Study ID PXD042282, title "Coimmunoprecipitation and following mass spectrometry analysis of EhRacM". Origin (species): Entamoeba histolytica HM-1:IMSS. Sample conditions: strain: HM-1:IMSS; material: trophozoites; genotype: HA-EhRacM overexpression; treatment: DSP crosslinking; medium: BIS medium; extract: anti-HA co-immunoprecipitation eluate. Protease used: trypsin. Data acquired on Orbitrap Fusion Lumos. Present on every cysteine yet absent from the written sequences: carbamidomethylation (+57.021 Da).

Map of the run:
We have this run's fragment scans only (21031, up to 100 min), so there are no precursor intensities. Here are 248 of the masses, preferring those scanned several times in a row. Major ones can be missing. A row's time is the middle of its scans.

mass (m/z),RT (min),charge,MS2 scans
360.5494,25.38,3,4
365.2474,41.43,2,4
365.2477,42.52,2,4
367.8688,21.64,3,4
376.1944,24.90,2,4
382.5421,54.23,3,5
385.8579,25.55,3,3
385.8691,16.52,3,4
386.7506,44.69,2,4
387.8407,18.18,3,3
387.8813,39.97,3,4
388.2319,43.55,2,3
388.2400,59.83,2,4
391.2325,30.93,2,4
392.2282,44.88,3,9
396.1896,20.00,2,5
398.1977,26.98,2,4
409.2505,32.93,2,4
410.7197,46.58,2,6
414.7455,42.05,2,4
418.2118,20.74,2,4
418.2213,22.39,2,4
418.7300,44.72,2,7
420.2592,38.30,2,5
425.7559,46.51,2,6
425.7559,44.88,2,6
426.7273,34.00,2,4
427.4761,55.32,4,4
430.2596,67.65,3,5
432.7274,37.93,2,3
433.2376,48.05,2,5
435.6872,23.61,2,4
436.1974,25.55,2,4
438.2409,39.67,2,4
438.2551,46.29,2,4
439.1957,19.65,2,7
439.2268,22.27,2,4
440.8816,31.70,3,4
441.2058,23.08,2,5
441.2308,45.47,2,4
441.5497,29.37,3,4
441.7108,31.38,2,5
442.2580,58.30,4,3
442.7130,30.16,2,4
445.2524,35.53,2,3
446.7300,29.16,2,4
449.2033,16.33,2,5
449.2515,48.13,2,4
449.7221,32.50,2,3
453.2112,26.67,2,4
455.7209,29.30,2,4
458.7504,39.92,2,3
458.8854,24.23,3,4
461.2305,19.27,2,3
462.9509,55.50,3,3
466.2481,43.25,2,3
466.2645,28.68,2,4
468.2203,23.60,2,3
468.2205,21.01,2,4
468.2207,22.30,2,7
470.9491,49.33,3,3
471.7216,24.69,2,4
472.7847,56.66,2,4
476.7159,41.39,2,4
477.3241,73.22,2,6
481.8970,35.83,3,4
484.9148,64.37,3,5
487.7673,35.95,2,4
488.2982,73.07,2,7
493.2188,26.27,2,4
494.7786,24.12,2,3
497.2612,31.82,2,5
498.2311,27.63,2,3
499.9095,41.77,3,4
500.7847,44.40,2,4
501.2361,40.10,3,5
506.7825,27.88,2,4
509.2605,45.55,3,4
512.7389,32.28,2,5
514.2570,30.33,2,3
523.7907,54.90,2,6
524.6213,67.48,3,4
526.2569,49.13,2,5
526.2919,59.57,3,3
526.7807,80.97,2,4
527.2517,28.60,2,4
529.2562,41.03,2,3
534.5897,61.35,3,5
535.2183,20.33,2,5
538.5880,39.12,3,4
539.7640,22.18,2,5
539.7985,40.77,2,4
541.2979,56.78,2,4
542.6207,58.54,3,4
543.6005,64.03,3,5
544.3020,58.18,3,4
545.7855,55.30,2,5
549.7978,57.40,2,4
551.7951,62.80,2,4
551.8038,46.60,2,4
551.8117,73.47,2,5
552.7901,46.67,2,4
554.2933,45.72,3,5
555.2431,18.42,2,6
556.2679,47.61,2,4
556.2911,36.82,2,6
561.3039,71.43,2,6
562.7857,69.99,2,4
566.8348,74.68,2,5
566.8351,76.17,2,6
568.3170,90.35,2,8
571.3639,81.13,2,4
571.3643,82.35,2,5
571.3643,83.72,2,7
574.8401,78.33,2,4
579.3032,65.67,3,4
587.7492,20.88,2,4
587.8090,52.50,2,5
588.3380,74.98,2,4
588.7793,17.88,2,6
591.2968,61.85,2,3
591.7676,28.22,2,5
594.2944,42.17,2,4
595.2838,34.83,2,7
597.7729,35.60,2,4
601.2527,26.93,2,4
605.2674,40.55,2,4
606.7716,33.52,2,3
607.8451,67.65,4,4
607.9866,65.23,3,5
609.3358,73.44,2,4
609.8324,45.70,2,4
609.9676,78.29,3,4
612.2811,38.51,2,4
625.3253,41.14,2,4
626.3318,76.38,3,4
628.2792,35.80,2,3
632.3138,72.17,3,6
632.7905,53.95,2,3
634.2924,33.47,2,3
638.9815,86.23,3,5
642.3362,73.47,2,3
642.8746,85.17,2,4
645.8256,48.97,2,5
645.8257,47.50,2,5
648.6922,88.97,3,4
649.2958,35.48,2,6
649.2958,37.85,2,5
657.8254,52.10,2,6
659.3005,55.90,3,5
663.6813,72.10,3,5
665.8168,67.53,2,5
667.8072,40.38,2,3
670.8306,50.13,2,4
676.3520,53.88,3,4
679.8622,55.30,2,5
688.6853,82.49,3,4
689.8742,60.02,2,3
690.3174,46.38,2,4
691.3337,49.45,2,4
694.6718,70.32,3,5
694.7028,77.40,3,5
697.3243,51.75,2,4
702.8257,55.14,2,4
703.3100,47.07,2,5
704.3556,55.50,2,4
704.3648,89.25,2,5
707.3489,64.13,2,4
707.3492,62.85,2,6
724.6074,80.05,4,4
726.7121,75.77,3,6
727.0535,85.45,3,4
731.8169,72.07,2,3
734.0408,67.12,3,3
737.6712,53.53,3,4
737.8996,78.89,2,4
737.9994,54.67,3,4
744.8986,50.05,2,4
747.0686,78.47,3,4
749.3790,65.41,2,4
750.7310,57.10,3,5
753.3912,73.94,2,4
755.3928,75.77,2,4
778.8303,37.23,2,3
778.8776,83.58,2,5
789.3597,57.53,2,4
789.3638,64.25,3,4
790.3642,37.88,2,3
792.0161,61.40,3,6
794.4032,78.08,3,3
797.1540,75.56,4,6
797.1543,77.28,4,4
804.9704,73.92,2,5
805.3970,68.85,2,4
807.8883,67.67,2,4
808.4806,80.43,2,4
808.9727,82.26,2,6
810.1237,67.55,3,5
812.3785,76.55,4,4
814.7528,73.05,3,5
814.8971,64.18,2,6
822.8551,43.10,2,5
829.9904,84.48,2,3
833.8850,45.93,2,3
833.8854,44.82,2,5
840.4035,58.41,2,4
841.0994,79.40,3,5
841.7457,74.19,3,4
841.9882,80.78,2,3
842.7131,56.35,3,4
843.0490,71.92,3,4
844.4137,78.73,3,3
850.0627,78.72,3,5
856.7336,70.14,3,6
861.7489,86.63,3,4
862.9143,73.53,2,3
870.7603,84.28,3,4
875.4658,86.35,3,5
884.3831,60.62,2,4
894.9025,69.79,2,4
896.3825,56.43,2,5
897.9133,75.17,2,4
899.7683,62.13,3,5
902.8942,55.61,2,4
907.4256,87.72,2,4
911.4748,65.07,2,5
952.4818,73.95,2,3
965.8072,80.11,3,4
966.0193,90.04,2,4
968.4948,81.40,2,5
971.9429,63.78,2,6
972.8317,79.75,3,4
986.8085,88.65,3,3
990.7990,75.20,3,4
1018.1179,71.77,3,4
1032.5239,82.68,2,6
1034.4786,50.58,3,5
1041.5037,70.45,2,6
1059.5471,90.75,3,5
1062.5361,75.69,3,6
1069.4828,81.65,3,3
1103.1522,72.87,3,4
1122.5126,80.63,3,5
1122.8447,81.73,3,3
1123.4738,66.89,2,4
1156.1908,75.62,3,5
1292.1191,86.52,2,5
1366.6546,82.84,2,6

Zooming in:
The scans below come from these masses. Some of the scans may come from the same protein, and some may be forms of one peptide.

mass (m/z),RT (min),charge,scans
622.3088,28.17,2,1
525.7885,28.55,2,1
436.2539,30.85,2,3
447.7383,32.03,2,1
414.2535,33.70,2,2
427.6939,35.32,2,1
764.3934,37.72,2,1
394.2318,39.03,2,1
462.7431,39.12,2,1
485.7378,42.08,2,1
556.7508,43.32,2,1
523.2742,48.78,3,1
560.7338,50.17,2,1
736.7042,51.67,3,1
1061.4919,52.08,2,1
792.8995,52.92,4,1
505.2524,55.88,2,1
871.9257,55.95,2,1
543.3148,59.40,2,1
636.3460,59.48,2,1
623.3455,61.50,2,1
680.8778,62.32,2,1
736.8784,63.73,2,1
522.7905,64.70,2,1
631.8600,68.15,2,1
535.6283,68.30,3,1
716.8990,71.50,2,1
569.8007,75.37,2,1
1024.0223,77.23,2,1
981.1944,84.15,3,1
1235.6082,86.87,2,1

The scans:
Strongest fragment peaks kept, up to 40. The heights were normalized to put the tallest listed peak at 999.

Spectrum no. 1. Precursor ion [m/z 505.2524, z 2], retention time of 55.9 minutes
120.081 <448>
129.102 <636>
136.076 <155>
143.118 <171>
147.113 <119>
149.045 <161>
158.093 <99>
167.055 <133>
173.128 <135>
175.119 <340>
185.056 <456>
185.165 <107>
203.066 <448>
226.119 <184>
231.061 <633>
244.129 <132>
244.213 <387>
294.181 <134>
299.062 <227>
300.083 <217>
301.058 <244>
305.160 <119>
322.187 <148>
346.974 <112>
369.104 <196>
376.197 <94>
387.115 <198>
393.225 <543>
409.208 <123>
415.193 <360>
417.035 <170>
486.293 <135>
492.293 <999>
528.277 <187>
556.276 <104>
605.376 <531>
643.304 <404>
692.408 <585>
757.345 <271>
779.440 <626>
Possible identities: {"DDSSLVAFR": 0.99}
Annotated peaks:
y1: 175.12
y2: 322.19
y3: 393.23
y4: 492.29
y5: 605.38
y6: 692.41
y7: 779.44
b2: 231.06
y1-NH3: 158.09
y2-NH3: 305.16
y3-NH3: 376.20
b3-H2O: 300.08
b4-H2O: 387.12
a2: 203.07
Imm-F: 120.08

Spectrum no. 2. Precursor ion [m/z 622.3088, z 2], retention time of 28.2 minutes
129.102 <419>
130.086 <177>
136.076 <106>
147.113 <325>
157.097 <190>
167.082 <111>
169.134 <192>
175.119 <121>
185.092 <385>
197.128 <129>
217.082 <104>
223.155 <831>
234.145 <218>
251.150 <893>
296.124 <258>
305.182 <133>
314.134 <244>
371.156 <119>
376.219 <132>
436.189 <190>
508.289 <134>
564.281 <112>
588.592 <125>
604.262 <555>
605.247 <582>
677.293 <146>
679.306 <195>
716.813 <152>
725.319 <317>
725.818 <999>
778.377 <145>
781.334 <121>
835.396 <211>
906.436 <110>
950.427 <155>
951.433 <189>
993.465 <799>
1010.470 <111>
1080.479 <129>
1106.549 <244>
Possible identities: {"HLSAVCAEAASK": 0.99}
Annotated peaks:
y1: 147.11
y2: 234.15
y3: 305.18
y4: 376.22
y8: 835.40
y9: 906.44
y10: 993.47
y11: 1106.55
b2: 251.15
b5: 508.29
b10: 1010.47
y1-H2O: 129.10
y1-NH3: 130.09
a2: 223.16
Likely also present: VPSEPSGEENGVDKCEK (3+), giving b2 197.13, y3 436.19, y4 564.28, y5 679.31, y6 778.38

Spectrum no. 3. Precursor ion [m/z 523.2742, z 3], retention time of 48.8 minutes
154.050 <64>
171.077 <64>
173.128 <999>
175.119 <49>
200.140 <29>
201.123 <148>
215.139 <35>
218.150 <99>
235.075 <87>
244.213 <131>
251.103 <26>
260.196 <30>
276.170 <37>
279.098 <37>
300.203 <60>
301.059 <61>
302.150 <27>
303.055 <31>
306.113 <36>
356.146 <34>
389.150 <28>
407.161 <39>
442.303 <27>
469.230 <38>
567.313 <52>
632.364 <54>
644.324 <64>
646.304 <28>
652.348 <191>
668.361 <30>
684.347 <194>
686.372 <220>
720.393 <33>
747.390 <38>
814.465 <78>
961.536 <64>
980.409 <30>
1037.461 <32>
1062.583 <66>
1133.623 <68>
Possible identities: {"SISM(+15.99)ATFKPEEIAK": 0.99}
Annotated peaks:
y2: 218.15
y6: 686.37
y7: 814.47
y8: 961.54
y9: 1062.58
y10: 1133.62
y10++: 567.31
y12++: 684.35
b2: 201.12
y2-H2O: 200.14
y6-H2O: 668.36
y12-CH4SO++: 652.35
a2: 173.13
int SM(+15.99): 235.08
int FK: 276.17
int SM(+15.99)A: 306.11
int PEE: 356.15
int SM(+15.99)AT: 407.16
int PEEI: 469.23

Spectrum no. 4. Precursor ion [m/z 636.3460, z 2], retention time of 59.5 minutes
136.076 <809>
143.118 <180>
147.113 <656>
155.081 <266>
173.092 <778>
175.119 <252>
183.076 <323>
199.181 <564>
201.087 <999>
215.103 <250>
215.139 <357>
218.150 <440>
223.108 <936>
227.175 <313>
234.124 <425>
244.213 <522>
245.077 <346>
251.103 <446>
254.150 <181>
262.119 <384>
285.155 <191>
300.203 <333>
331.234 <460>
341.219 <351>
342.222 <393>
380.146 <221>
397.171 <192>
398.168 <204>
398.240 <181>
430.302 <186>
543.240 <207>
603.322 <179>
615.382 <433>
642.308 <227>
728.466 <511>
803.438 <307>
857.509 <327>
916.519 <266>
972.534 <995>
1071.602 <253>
Possible identities: {"EAVDELNAVIAK": 0.99}
Annotated peaks:
y1: 147.11
y2: 218.15
y3: 331.23
y4: 430.30
y6: 615.38
y7: 728.47
y8: 857.51
y9: 972.53
y10: 1071.60
b2: 201.09
b2-H2O: 183.08
b4-H2O: 397.17
a2: 173.09
int VD: 215.10
int DE: 245.08
int NAV: 285.16
int LNAV: 398.24

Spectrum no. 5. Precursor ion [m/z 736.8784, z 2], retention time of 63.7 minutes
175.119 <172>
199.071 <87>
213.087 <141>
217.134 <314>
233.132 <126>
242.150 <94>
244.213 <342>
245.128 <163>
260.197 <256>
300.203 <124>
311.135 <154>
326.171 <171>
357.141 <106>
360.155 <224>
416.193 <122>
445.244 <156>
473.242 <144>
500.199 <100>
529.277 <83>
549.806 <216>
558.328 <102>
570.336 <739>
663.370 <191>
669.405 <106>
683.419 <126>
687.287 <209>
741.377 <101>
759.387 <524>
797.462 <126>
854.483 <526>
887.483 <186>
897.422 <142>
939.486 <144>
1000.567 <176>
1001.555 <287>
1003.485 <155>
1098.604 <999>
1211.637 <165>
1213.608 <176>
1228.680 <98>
Possible identities: {"ESGTPFGNIPANIR": 0.99}
Annotated peaks:
y1: 175.12
y5: 570.34
y6: 683.42
y7: 797.46
y8: 854.48
y9: 1001.56
y10: 1098.60
y10++: 549.81
b2-H2O: 199.07
b4-H2O: 357.14
int PFGN: 416.19
int PFGNI: 529.28

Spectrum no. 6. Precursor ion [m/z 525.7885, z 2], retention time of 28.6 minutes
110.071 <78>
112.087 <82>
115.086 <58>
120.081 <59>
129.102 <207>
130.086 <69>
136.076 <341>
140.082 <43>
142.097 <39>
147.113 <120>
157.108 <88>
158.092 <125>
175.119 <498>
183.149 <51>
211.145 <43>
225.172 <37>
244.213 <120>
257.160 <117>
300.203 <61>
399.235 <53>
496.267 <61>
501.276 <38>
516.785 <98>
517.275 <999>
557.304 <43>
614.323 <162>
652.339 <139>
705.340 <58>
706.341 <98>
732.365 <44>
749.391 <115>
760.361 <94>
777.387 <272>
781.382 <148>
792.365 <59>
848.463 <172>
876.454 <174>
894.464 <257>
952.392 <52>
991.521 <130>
Possible identities: {"RLESAGYVR": 0.99}
Annotated peaks:
y1: 175.12
y6: 652.34
y7: 781.38
y8: 894.46
b3: 399.24
b5: 557.30
b6: 614.32
b7: 777.39
b8: 876.45
y1-H2O: 157.11
y1-NH3: 158.09
y2-NH3: 257.16
b7-NH3: 760.36
a7: 749.39
a8: 848.46
precursor-H2O++: 516.79
precursor-NH3++: 517.28
Imm-R-NH3: 112.09
Imm-Y: 136.08

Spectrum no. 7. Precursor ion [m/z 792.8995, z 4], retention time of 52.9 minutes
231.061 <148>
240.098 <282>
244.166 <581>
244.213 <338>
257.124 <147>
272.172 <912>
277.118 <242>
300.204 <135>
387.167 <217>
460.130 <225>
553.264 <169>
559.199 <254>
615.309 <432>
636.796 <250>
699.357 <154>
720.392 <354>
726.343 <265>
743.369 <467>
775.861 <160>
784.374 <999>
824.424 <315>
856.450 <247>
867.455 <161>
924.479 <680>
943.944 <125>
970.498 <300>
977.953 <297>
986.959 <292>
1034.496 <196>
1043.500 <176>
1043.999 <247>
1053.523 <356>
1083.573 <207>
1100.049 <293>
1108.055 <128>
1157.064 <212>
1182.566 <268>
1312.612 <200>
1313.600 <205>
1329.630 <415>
Possible identities: {"DDDNVGPIKPAQQQHNQSILNIQNEQPK": 0.90}
Annotated peaks:
y2: 244.17
y5: 615.31
y6: 743.37
y7: 856.45
y8: 970.50
y9: 1083.57
y19++: 1108.06
b2: 231.06
b4: 460.13
b5: 559.20
b18++: 986.96
b19++: 1043.50
b20++: 1100.05
b21++: 1157.06
y6-NH3: 726.34
b11-NH3++: 553.26
b18-H2O++: 977.95
int QQ: 257.12
b19++ M+1: 1044.00

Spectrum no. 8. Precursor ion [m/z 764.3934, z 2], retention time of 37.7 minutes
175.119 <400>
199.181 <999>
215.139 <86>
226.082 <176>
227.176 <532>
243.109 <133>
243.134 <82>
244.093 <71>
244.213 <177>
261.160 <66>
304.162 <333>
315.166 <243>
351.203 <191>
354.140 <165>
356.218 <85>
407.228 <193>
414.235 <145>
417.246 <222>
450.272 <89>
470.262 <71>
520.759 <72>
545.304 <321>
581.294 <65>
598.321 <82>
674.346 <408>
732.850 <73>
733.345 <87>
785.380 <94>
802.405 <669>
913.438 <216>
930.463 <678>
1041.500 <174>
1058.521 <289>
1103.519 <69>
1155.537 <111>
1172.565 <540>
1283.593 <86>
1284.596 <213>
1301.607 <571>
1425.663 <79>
Possible identities: {"LLENQQQEQIER": 0.99}
Annotated peaks:
y1: 175.12
y2: 304.16
y3: 417.25
y4: 545.30
y5: 674.35
y6: 802.41
y7: 930.46
y8: 1058.52
y9: 1172.57
y10: 1301.61
b2: 227.18
b3: 356.22
b4: 470.26
b5: 598.32
y6-NH3: 785.38
y7-NH3: 913.44
y8-NH3: 1041.50
y8-H2O++: 520.76
y9-NH3: 1155.54
y10-H2O: 1283.59
b5-NH3: 581.29
a2: 199.18
int LE-CO: 215.14
int EN-H2O: 226.08
int NQ: 243.11
int LE: 243.13
int EN: 244.09

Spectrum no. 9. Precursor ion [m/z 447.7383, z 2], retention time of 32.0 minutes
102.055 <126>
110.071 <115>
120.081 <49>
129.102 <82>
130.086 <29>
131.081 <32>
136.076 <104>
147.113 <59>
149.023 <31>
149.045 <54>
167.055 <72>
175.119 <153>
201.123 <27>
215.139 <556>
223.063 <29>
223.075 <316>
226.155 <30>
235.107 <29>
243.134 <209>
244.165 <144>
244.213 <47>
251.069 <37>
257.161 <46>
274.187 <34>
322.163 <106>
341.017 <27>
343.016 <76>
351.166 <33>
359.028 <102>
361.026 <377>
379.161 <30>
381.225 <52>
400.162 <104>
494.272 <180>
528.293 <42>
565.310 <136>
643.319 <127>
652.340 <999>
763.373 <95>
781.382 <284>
Compared with scan 6, this peptide measures about 156.10 Da lighter. The peaks in common include scan 6's y1, y6 and y7. Shifted by that mass: that scan's b3 to 243.13 (b2 here).
Possible identities: {"LESAGYVR": 0.99}
Annotated peaks:
y1: 175.12
y2: 274.19
y4: 494.27
y5: 565.31
y6: 652.34
y7: 781.38
b2: 243.13
y2-NH3: 257.16
y7-H2O: 763.37
a2: 215.14
int SAGY: 379.16
Imm-E: 102.06
Imm-Y: 136.08

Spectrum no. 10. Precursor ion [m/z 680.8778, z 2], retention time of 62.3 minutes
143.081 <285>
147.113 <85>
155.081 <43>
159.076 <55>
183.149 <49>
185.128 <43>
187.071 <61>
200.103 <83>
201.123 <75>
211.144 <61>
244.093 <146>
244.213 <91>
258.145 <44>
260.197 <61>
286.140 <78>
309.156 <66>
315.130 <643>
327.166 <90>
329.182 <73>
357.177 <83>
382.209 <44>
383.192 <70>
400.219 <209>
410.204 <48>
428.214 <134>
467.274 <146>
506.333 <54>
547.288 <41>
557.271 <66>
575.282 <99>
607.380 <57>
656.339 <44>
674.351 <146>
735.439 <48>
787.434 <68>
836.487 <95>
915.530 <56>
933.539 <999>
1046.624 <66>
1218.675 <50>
Possible identities: {"AAGDIPTQTFVLK": 0.99}
Annotated peaks:
y1: 147.11
y2: 260.20
y4: 506.33
y5: 607.38
y6: 735.44
y7: 836.49
y8: 933.54
y8++: 467.27
y9: 1046.62
y11: 1218.68
b2: 143.08
b3: 200.10
b4: 315.13
b5: 428.21
y8-H2O: 915.53
b5-H2O: 410.20
a5: 400.22
int IP-CO: 183.15
int IP: 211.14
int AGD: 244.09
int GDI: 286.14
int PTQ-H2O: 309.16
int PTQ: 327.17
int AGDI: 357.18
int GDIP: 383.19
int PTQTF: 575.28
int PTQTFV: 674.35

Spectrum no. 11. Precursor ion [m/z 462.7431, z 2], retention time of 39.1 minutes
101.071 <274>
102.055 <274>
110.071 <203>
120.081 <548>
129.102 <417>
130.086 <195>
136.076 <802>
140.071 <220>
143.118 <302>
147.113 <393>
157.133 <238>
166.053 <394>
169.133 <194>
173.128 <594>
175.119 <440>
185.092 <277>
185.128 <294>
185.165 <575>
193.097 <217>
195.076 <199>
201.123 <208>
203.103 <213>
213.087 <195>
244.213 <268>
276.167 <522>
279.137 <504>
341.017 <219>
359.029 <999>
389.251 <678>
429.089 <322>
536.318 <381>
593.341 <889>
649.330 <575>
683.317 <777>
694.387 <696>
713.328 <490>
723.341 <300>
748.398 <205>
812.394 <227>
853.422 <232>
Possible identities: {"ETTGFITR": 0.99}
Annotated peaks:
y1: 175.12
y2: 276.17
y3: 389.25
y4: 536.32
y5: 593.34
y6: 694.39
b2-H2O: 213.09
a1: 102.06
a2: 203.10
Imm-F: 120.08

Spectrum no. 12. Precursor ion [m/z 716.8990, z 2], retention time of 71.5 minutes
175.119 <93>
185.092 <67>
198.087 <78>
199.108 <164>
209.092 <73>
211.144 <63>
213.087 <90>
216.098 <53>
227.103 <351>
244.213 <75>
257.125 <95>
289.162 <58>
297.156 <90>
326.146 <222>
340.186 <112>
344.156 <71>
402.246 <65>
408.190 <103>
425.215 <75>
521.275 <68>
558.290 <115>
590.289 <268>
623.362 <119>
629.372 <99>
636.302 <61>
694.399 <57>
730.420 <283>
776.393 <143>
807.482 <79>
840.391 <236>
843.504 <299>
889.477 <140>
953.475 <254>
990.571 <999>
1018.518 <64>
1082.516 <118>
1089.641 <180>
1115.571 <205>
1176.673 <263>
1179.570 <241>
Possible identities: {"GAQSVFLTNIINR": 0.99}
Annotated peaks:
y1: 175.12
y2: 289.16
y3: 402.25
y5: 629.37
y6: 730.42
y7: 843.50
y8: 990.57
y9: 1089.64
y10: 1176.67
b3: 257.13
b4: 344.16
b6: 590.29
b4-H2O: 326.15
b5-H2O: 425.22
int QS-H2O: 198.09
int QS: 216.10

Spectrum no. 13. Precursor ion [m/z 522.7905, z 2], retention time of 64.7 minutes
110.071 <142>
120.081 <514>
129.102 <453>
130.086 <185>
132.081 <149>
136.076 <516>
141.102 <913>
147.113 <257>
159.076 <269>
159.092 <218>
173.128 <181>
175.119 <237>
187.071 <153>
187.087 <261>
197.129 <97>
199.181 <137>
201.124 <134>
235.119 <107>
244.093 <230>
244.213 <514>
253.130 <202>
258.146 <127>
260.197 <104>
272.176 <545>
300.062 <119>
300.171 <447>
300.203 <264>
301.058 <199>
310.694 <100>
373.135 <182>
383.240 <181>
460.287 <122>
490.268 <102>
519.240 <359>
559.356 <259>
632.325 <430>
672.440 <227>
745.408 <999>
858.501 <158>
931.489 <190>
Possible identities: {"LWLINEEK": 0.99}
Annotated peaks:
y1: 147.11
y4: 519.24
y5: 632.33
y6: 745.41
y7: 931.49
b2: 300.17
y1-H2O: 129.10
y1-NH3: 130.09
y2-H2O: 258.15
a2: 272.18
int NEE: 373.14
Imm-W: 159.09

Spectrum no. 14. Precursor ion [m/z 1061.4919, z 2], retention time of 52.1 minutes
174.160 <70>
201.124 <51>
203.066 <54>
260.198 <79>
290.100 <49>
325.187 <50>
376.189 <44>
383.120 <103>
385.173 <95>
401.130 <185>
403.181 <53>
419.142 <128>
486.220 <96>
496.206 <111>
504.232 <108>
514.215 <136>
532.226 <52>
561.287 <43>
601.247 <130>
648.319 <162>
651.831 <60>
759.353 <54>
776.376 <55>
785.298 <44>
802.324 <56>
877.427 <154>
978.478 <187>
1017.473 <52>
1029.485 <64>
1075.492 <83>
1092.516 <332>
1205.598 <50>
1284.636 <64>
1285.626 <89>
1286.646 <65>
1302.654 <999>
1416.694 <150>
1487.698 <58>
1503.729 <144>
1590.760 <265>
Possible identities: {"ESDSLSSNPINTTQSDDALK": 0.99}
Annotated peaks:
y2: 260.20
y5: 561.29
y6: 648.32
y7: 776.38
y8: 877.43
y9: 978.48
y10: 1092.52
y11: 1205.60
y12: 1302.65
y12++: 651.83
y13: 1416.69
y14: 1503.73
y15: 1590.76
b4: 419.14
b5: 532.23
y7-NH3: 759.35
y10-NH3: 1075.49
y12-H2O: 1284.64
y12-NH3: 1285.63
b4-H2O: 401.13
b5-H2O: 514.22
b6-H2O: 601.25
b8-H2O: 802.32
a5: 504.23
int SL: 201.12
int SD: 203.07
int SDS: 290.10
int NPI: 325.19
int SDSL: 403.18

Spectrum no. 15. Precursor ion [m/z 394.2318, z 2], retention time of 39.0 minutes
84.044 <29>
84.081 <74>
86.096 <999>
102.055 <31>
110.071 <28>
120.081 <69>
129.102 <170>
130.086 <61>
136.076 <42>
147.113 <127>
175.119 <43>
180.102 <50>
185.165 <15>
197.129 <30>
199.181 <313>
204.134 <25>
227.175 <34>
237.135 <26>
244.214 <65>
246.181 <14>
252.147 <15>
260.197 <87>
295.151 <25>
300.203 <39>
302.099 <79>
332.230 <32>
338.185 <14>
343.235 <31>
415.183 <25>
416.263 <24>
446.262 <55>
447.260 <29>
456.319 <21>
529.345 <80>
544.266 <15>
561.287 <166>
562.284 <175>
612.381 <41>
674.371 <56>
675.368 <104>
Possible identities: {"LIDGELK": 0.98}
Annotated peaks:
y1: 147.11
y2: 260.20
y4: 446.26
y5: 561.29
y6: 674.37
b2: 227.18
y1-H2O: 129.10
y1-NH3: 130.09
y5-NH3: 544.27
a2: 199.18
int DGE: 302.10
int IDGE: 415.18
Imm-E-H2O: 84.04
Imm-K-NH3: 84.08
Imm-L/I: 86.10
Imm-E: 102.06

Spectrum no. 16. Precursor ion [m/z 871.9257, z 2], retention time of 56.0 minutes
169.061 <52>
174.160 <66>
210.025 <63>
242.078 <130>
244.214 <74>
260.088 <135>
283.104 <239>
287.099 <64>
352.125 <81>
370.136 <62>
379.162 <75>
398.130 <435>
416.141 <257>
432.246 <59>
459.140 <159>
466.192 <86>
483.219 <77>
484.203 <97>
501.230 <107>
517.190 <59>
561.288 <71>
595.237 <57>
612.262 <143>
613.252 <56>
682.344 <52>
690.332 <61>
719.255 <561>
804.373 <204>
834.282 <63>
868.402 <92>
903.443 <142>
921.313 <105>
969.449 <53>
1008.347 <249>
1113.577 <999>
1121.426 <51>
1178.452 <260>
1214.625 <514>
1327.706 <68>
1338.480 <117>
Possible identities: {"EGNDITPLVNEEGEVK": 0.99}
Annotated peaks:
y4: 432.25
y5: 561.29
y6: 690.33
y7: 804.37
y8: 903.44
y10: 1113.58
y11: 1214.63
y12: 1327.71
b4: 416.14
b2-H2O: 169.06
b3-H2O: 283.10
b4-H2O: 398.13
b6-H2O: 612.26
b6-NH3: 613.25
int GND: 287.10
int PLVNEE: 682.34

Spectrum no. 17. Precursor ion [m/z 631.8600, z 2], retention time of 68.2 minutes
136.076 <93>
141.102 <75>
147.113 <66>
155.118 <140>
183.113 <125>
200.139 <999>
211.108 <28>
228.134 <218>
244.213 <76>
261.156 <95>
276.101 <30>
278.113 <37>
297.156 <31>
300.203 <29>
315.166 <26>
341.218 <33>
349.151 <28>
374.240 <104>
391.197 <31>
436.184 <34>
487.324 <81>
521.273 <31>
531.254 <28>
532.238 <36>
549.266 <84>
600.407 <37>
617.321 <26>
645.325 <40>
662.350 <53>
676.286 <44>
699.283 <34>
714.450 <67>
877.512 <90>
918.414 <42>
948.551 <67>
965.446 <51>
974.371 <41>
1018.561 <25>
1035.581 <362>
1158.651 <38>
Possible identities: {"NISAYNLLLNK": 0.99}
Annotated peaks:
y1: 147.11
y2: 261.16
y3: 374.24
y4: 487.32
y5: 600.41
y6: 714.45
y7: 877.51
y8: 948.55
y9: 1035.58
b2: 228.13
b3: 315.17
b5: 549.27
y9-NH3: 1018.56
b2-NH3: 211.11
b3-H2O: 297.16
b5-H2O: 531.25
b5-NH3: 532.24
a2: 200.14
a5: 521.27
int YN: 278.11
int NLL: 341.22
int AYN: 349.15
int YNL: 391.20
int SAYN: 436.18
Imm-Y: 136.08

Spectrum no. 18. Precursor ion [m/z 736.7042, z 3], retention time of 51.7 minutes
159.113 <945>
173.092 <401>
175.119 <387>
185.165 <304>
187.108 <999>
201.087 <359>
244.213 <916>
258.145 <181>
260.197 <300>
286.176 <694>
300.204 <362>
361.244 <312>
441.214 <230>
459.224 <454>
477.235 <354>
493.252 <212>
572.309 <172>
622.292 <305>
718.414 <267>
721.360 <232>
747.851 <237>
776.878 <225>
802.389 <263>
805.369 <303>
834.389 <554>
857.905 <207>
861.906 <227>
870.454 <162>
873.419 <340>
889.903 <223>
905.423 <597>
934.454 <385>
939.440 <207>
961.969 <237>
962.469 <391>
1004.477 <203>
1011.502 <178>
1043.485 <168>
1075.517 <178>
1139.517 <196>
Possible identities: {"SVVLSIDGAHASHPTVDVM(+15.99)EK": 0.90}
Annotated peaks:
y8: 934.45
y14++: 747.85
y15++: 805.37
y16++: 861.91
y17++: 905.42
y18++: 961.97
y19++: 1011.50
b2: 187.11
b3: 286.18
y2-H2O: 258.15
y8-CH4SO: 870.45
a2: 159.11
y18++ M+1: 962.47
Likely also present: AENTQDGIDKAEAM(+15.99)VEFNGR (3+), giving y1 175.12, b2 201.09, y4 493.25, y5 622.29, y6 721.36, y8 939.44, y10 1139.52

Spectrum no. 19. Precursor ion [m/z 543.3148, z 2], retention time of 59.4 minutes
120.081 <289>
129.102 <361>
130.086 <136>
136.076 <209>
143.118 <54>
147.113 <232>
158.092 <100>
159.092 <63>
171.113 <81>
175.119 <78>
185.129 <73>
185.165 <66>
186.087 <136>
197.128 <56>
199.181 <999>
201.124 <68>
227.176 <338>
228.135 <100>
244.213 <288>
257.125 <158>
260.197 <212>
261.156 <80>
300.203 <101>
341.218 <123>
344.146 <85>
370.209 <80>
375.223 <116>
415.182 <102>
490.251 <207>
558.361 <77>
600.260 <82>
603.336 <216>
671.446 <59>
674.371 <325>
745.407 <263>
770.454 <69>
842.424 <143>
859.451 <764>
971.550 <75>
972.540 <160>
Possible identities: {"LLNAAIDDLK": 0.99}
Annotated peaks:
y1: 147.11
y2: 260.20
y3: 375.22
y4: 490.25
y5: 603.34
y6: 674.37
y7: 745.41
y8: 859.45
y9: 972.54
b2: 227.18
b3: 341.22
y1-H2O: 129.10
y1-NH3: 130.09
y8-NH3: 842.42
a2: 199.18
int NA-CO: 158.09
int AI: 185.13
int NA: 186.09
int LN: 228.14
int NAA: 257.13
int IDD: 344.15
int LNAA: 370.21
int AIDD: 415.18

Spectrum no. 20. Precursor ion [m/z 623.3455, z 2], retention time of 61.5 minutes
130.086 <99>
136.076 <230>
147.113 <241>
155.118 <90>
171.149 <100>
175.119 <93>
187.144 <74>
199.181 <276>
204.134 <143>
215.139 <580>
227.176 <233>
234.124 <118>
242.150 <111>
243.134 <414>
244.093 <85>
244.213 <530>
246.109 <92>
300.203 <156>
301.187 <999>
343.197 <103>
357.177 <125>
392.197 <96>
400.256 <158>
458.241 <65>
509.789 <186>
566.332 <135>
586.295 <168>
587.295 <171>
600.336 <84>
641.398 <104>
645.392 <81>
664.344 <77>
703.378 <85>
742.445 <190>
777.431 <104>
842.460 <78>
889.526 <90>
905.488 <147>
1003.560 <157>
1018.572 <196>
Possible identities: {"IENFTLQVPGK": 0.99}
Annotated peaks:
y1: 147.11
y2: 204.13
y3: 301.19
y4: 400.26
y6: 641.40
y7: 742.45
y9: 1003.56
b2: 243.13
b3: 357.18
y1-NH3: 130.09
a2: 215.14
int LQ: 242.15
int EN: 244.09
int TLQ: 343.20

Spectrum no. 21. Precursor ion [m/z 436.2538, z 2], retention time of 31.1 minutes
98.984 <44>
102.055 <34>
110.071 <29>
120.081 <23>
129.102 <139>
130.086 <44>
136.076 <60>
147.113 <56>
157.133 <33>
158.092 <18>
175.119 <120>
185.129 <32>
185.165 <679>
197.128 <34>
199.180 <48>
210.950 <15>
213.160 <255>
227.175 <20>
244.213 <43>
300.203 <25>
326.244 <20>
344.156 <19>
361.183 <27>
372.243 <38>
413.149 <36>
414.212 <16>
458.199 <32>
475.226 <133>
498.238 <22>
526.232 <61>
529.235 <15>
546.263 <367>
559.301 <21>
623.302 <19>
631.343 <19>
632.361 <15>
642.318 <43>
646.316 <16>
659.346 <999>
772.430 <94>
Possible identities: {"VILANGER": 0.99}
Annotated peaks:
y1: 175.12
y3: 361.18
y4: 475.23
y5: 546.26
y6: 659.35
y7: 772.43
b2: 213.16
b3: 326.24
y1-NH3: 158.09
y3-NH3: 344.16
y4-NH3: 458.20
y5-NH3: 529.24
y6-NH3: 642.32
a2: 185.17
int LA-CO: 157.13
int LA: 185.13
int IL-CO: 199.18
int IL: 227.18
Imm-E: 102.06

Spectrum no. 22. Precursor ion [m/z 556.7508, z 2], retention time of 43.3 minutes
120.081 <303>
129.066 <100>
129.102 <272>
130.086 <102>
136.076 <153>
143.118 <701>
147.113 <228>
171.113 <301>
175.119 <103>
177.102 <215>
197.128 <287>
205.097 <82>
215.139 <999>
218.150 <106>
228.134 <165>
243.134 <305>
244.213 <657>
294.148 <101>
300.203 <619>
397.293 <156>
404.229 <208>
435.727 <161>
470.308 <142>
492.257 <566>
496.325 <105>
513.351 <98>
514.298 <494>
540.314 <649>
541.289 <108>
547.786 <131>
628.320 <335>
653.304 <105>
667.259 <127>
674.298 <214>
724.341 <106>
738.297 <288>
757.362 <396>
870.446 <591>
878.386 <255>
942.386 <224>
Possible identities: {"GLGFAEDEM(+15.99)K": 0.99}
Annotated peaks:
y1: 147.11
y2: 294.15
y5: 667.26
y6: 738.30
y8: 942.39
b2: 171.11
b3: 228.13
y1-H2O: 129.10
y1-NH3: 130.09
y6-CH4SO: 674.30
y8-CH4SO: 878.39
a2: 143.12
Imm-F: 120.08
Likely also present: EILESHWAK (2+), giving y2 218.15, b2 243.13, y3 404.23, y4 541.29, y5 628.32, y6 757.36, y7 870.45

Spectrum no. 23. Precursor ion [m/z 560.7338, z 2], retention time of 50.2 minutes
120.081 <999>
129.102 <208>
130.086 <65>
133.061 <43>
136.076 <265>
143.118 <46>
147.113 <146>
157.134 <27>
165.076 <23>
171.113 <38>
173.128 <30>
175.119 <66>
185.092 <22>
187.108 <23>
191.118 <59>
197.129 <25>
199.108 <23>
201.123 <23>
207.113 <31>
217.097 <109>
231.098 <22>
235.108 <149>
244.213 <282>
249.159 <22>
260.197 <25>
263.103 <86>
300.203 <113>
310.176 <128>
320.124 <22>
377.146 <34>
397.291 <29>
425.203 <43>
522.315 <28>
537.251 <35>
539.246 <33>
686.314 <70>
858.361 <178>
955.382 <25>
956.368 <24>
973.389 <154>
Possible identities: {"FDGDFNDYK": 0.99}
Annotated peaks:
y1: 147.11
y2: 310.18
y3: 425.20
y4: 539.25
y5: 686.31
y7: 858.36
y8: 973.39
b2: 263.10
b3: 320.12
y1-H2O: 129.10
y1-NH3: 130.09
y8-H2O: 955.38
y8-NH3: 956.37
a2: 235.11
int DFN: 377.15
Imm-F: 120.08
Imm-Y: 136.08

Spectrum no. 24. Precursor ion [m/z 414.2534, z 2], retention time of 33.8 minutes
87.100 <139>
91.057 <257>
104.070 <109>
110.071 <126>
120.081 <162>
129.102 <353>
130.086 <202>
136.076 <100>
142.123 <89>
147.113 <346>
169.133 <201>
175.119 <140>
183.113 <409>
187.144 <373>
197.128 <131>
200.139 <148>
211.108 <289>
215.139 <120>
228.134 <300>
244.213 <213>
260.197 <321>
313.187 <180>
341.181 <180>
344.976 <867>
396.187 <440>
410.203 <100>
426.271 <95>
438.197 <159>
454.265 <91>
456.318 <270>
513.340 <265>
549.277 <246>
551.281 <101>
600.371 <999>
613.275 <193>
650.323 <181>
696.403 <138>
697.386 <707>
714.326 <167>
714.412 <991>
Possible identities: {"LNSGPVLK": 0.99}
Annotated peaks:
y1: 147.11
y2: 260.20
y4: 456.32
y5: 513.34
y6: 600.37
y7: 714.41
b2: 228.13
y1-H2O: 129.10
y1-NH3: 130.09
y7-H2O: 696.40
y7-NH3: 697.39
b2-NH3: 211.11
b6-NH3: 551.28
a2: 200.14
int PV-CO: 169.13
int PV: 197.13
int SGPV: 341.18

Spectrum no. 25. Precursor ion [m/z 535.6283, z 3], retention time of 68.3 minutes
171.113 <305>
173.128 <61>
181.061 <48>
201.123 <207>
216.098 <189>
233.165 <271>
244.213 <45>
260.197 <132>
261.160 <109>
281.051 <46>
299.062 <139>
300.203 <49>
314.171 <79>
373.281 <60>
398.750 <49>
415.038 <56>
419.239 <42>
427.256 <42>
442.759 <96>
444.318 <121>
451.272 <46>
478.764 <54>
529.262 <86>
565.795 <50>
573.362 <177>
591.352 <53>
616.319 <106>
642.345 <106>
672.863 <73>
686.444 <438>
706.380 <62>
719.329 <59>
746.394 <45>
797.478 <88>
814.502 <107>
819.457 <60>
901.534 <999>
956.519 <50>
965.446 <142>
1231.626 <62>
Possible identities: {"IFITSSHLDSPFLK": 0.99}
Annotated peaks:
y2: 260.20
y5: 591.35
y6: 706.38
y7: 819.46
y8: 956.52
y8++: 478.76
y10++: 565.80
y11: 1231.63
y11++: 616.32
y12++: 672.86
y13++: 746.39
b2: 261.16
a2: 233.17
Likely also present: AVSQLEALLK (2+), giving b2 171.11, y3 373.28, y4 444.32, y5 573.36, y6 686.44, y7 814.50, y8 901.53

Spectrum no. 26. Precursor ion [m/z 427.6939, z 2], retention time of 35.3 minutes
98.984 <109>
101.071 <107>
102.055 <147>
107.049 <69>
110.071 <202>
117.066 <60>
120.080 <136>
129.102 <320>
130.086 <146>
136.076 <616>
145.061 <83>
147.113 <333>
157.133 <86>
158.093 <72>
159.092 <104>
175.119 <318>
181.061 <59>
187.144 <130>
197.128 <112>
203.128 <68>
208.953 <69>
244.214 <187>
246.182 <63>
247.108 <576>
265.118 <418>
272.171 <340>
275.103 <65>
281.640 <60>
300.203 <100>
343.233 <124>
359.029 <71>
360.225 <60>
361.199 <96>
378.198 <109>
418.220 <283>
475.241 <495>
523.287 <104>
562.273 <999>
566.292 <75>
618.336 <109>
Possible identities: {"EYSGGWR": 0.99}
Annotated peaks:
y1: 175.12
y2: 361.20
y3: 418.22
y4: 475.24
y5: 562.27
y5++: 281.64
y1-NH3: 158.09
b2-H2O: 275.10
a1: 102.06
a2: 265.12
int SG-CO: 117.07
int SG: 145.06
Imm-Y: 136.08
Imm-W: 159.09

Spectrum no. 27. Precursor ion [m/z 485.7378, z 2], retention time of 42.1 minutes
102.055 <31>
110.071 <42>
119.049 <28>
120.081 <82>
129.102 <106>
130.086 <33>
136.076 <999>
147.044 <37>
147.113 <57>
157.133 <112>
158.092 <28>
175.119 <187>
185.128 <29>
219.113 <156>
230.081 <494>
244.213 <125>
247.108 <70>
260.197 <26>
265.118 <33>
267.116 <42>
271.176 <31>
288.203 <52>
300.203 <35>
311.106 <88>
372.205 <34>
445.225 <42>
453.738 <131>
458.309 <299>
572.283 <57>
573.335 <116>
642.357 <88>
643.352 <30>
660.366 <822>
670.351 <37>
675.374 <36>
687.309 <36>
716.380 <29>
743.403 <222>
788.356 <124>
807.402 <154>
Possible identities: {"YM(+15.99)SDGLLR": 0.99}
Annotated peaks:
y1: 175.12
y2: 288.20
y4: 458.31
y5: 573.34
y6: 660.37
y7: 807.40
b2: 311.11
y1-NH3: 158.09
y2-NH3: 271.18
y6-H2O: 642.36
y7-CH4SO: 743.40
b2-CH4SO: 247.11
precursor-CH4SO++: 453.74
Imm-Y: 136.08

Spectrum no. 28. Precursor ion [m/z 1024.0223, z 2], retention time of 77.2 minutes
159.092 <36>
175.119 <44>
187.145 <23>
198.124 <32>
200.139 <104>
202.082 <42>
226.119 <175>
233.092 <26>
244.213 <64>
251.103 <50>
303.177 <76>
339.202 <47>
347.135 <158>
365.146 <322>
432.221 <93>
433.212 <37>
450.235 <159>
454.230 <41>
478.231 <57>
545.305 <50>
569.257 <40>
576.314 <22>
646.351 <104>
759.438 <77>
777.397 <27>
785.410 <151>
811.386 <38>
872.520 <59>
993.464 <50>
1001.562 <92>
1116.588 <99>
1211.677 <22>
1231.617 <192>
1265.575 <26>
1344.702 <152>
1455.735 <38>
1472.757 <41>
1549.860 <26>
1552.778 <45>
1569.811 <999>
Possible identities: {"YSNIPQIDDELLTIEQR": 0.99}
Annotated peaks:
y1: 175.12
y2: 303.18
y3: 432.22
y4: 545.31
y5: 646.35
y6: 759.44
y7: 872.52
y8: 1001.56
y9: 1116.59
y10: 1231.62
y11: 1344.70
y12: 1472.76
y13: 1569.81
y13++: 785.41
b2: 251.10
b3: 365.15
b4: 478.23
y12-NH3: 1455.74
y13-NH3: 1552.78
b2-H2O: 233.09
b3-H2O: 347.14
a4: 450.24
int PQ-CO: 198.12
int SN: 202.08
int PQ: 226.12
int IPQ: 339.20
int PQID: 454.23
int PQIDD: 569.26

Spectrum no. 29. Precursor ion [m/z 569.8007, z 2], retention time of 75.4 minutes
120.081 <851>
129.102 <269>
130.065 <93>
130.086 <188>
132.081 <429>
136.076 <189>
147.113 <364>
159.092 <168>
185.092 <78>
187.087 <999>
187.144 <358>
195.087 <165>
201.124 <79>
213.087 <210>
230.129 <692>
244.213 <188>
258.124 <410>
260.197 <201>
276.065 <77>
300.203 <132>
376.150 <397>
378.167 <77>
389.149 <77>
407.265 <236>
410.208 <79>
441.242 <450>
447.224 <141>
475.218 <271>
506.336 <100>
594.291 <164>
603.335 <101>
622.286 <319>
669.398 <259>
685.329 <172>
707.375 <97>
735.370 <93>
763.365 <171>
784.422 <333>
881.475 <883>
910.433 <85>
Possible identities: {"AWPDYVFLK": 0.99}
Annotated peaks:
y1: 147.11
y2: 260.20
y3: 407.27
y4: 506.34
y5: 669.40
y6: 784.42
y7: 881.48
y7++: 441.24
b2: 258.12
y1-H2O: 129.10
y1-NH3: 130.09
a2: 230.13
int PD-CO: 185.09
int PD: 213.09
int PDY: 376.15
int DYV: 378.17
int YVF: 410.21
int PDYV: 475.22
int PDYVF: 622.29
int PDYVFL: 735.37
Imm-F: 120.08
Imm-Y: 136.08
Imm-W: 159.09

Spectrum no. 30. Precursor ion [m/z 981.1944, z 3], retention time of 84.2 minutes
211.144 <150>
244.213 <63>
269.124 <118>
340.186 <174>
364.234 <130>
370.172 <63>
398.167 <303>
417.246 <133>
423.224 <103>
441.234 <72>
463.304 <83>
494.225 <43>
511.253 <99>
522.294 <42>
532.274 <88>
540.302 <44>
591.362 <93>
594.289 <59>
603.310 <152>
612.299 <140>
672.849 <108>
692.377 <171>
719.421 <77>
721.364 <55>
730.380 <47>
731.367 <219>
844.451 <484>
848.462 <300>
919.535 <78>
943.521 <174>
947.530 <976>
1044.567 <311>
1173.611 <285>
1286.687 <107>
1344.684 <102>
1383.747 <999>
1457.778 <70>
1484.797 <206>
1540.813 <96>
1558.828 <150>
Possible identities: {"ILHVQQEVPGNELTPLETVLQADIER": 0.99}
Annotated peaks:
y3: 417.25
y4: 532.27
y5: 603.31
y6: 731.37
y7: 844.45
y8: 943.52
y10: 1173.61
y11: 1286.69
y12: 1383.75
y12++: 692.38
y13: 1484.80
b3: 364.23
b4: 463.30
b5: 591.36
b6: 719.42
b7: 848.46
b8: 947.53
b12: 1344.68
b12++: 672.85
b13: 1457.78
b14: 1558.83
b14-H2O: 1540.81
a8: 919.54
int PL: 211.14
int PGN: 269.12
int PLE: 340.19
int PGNE: 398.17
int ELTP: 441.23
int PGNEL: 511.25
int PLETV: 540.30
int PGNELT: 612.30

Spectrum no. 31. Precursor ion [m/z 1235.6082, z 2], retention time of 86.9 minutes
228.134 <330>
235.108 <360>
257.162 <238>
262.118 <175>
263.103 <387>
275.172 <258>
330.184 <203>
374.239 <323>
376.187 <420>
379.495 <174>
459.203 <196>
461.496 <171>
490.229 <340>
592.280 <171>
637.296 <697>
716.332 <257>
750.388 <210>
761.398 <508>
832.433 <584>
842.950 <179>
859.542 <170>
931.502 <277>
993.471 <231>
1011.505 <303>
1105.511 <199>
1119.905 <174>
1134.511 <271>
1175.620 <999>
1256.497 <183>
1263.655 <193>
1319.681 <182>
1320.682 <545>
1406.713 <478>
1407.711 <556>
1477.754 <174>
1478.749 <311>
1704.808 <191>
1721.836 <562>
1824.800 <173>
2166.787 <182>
Possible identities: {"DFINFLNEASGSPFVACQVVQK": 0.99}
Annotated peaks:
y2: 275.17
y3: 374.24
y6: 761.40
y7: 832.43
y8: 931.50
y10: 1175.62
y12: 1319.68
y13: 1406.71
y14: 1477.75
b2: 263.10
b3: 376.19
b4: 490.23
b5: 637.30
b6: 750.39
b8: 993.47
y2-H2O: 257.16
b10-NH3: 1134.51
a2: 235.11
int IN: 228.13
int NF: 262.12
int VACQ: 459.20
y13 M+1: 1407.71
y14 M+1: 1478.75

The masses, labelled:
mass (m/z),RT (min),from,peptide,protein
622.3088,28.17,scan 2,HLSAVCAEAASK,aspartyl aminopeptidase (C4MBI8)
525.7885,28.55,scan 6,RLESAGYVR,aspartyl aminopeptidase (C4MBI8)
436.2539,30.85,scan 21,VILANGER,aspartyl aminopeptidase (C4MBI8)
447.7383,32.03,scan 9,LESAGYVR,aspartyl aminopeptidase (C4MBI8)
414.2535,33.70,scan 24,LNSGPVLK,aspartyl aminopeptidase (C4MBI8)
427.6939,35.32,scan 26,EYSGGWR,"ATP-binding cassette protein, putative (B1N459)"
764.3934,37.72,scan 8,LLENQQQEQIER,"Rap/Ran GTPase-activating protein, putative (C4M0V0)"
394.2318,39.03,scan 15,LIDGELK,"ATP-binding cassette protein, putative (B1N459)"
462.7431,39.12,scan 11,ETTGFITR,"ATP-binding cassette protein, putative (B1N459)"
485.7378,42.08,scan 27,YM(+15.99)SDGLLR,aspartyl aminopeptidase (C4MBI8)
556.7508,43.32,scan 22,GLGFAEDEM(+15.99)K,"ATP-binding cassette protein, putative (B1N459)"
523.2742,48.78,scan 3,SISM(+15.99)ATFKPEEIAK,Arf-GAP domain-containing protein (C4M4R8)
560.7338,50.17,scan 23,FDGDFNDYK,"ATP-binding cassette protein, putative (B1N459)"
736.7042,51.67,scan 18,SVVLSIDGAHASHPTVDVM(+15.99)EK,aspartyl aminopeptidase (C4MBI8)
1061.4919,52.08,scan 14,ESDSLSSNPINTTQSDDALK,"Rap/Ran GTPase-activating protein, putative (C4M0V0)"
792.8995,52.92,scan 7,DDDNVGPIKPAQQQHNQSILNIQNEQPK,Arf-GAP domain-containing protein (C4M4R8)
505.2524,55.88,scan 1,DDSSLVAFR,aspartyl aminopeptidase (C4MBI8)
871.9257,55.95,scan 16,EGNDITPLVNEEGEVK,"ATP-binding cassette protein, putative (B1N459)"
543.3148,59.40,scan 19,LLNAAIDDLK,"Heat shock protein 70, putative (C4M0B6)"
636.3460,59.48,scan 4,EAVDELNAVIAK,"Heat shock protein 70, putative (C4M0B6)"
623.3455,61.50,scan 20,IENFTLQVPGK,"ATP-binding cassette protein, putative (B1N459)"
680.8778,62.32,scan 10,AAGDIPTQTFVLK,aspartyl aminopeptidase (C4MBI8)
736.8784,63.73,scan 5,ESGTPFGNIPANIR,"ATP-binding cassette protein, putative (B1N459)"
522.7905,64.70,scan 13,LWLINEEK,"ATP-binding cassette protein, putative (B1N459)"
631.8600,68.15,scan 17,NISAYNLLLNK,aspartyl aminopeptidase (C4MBI8)
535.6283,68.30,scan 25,IFITSSHLDSPFLK,aspartyl aminopeptidase (C4MBI8)
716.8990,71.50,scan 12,GAQSVFLTNIINR,aspartyl aminopeptidase (C4MBI8)
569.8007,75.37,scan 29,AWPDYVFLK,"ATP-binding cassette protein, putative (B1N459)"
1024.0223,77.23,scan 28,YSNIPQIDDELLTIEQR,"Rap/Ran GTPase-activating protein, putative (C4M0V0)"
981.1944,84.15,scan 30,ILHVQQEVPGNELTPLETVLQADIER,"ATP-binding cassette protein, putative (B1N459)"
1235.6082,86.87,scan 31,DFINFLNEASGSPFVACQVVQK,aspartyl aminopeptidase (C4MBI8)

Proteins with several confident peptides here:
- Scans 1, 2, 6, 9, 10, 12, 17, 18, 21, 24, 25, 27 and 31: 13 peptides of aspartyl aminopeptidase (EHI_106690, C4MBI8). These scans cover residues 7-37, 57-65, 75-88, 127-134, 166-188, 271-283, 304-324, 330-337, 344-351 and 357-369 of its 431 residues.
- Scans 3 and 7: 2 peptides of Arf-GAP domain-containing protein (EHI_095050, C4M4R8). These scans cover residues 75-88 and 187-214 of its 390 residues.
- Scans 4 and 19: 2 peptides of Heat shock protein 70, putative (EHI_064470, C4M0B6). These scans cover residues 125-134 and 330-341 of its 520 residues.
- Scans 5, 11, 13, 15, 16, 20, 22, 23, 26, 29 and 30: 11 peptides of ATP-binding cassette protein, putative (EHI_047760, B1N459). These scans cover residues 30-45, 67-75, 92-102, 139-186, 241-250, 256-262, 456-470 and 608-616 of its 630 residues.
- Scans 8, 14 and 28: 3 peptides of Rap/Ran GTPase-activating protein, putative (EHI_100290, C4M0V0). These scans cover residues 70-81, 274-290 and 441-460 of its 562 residues.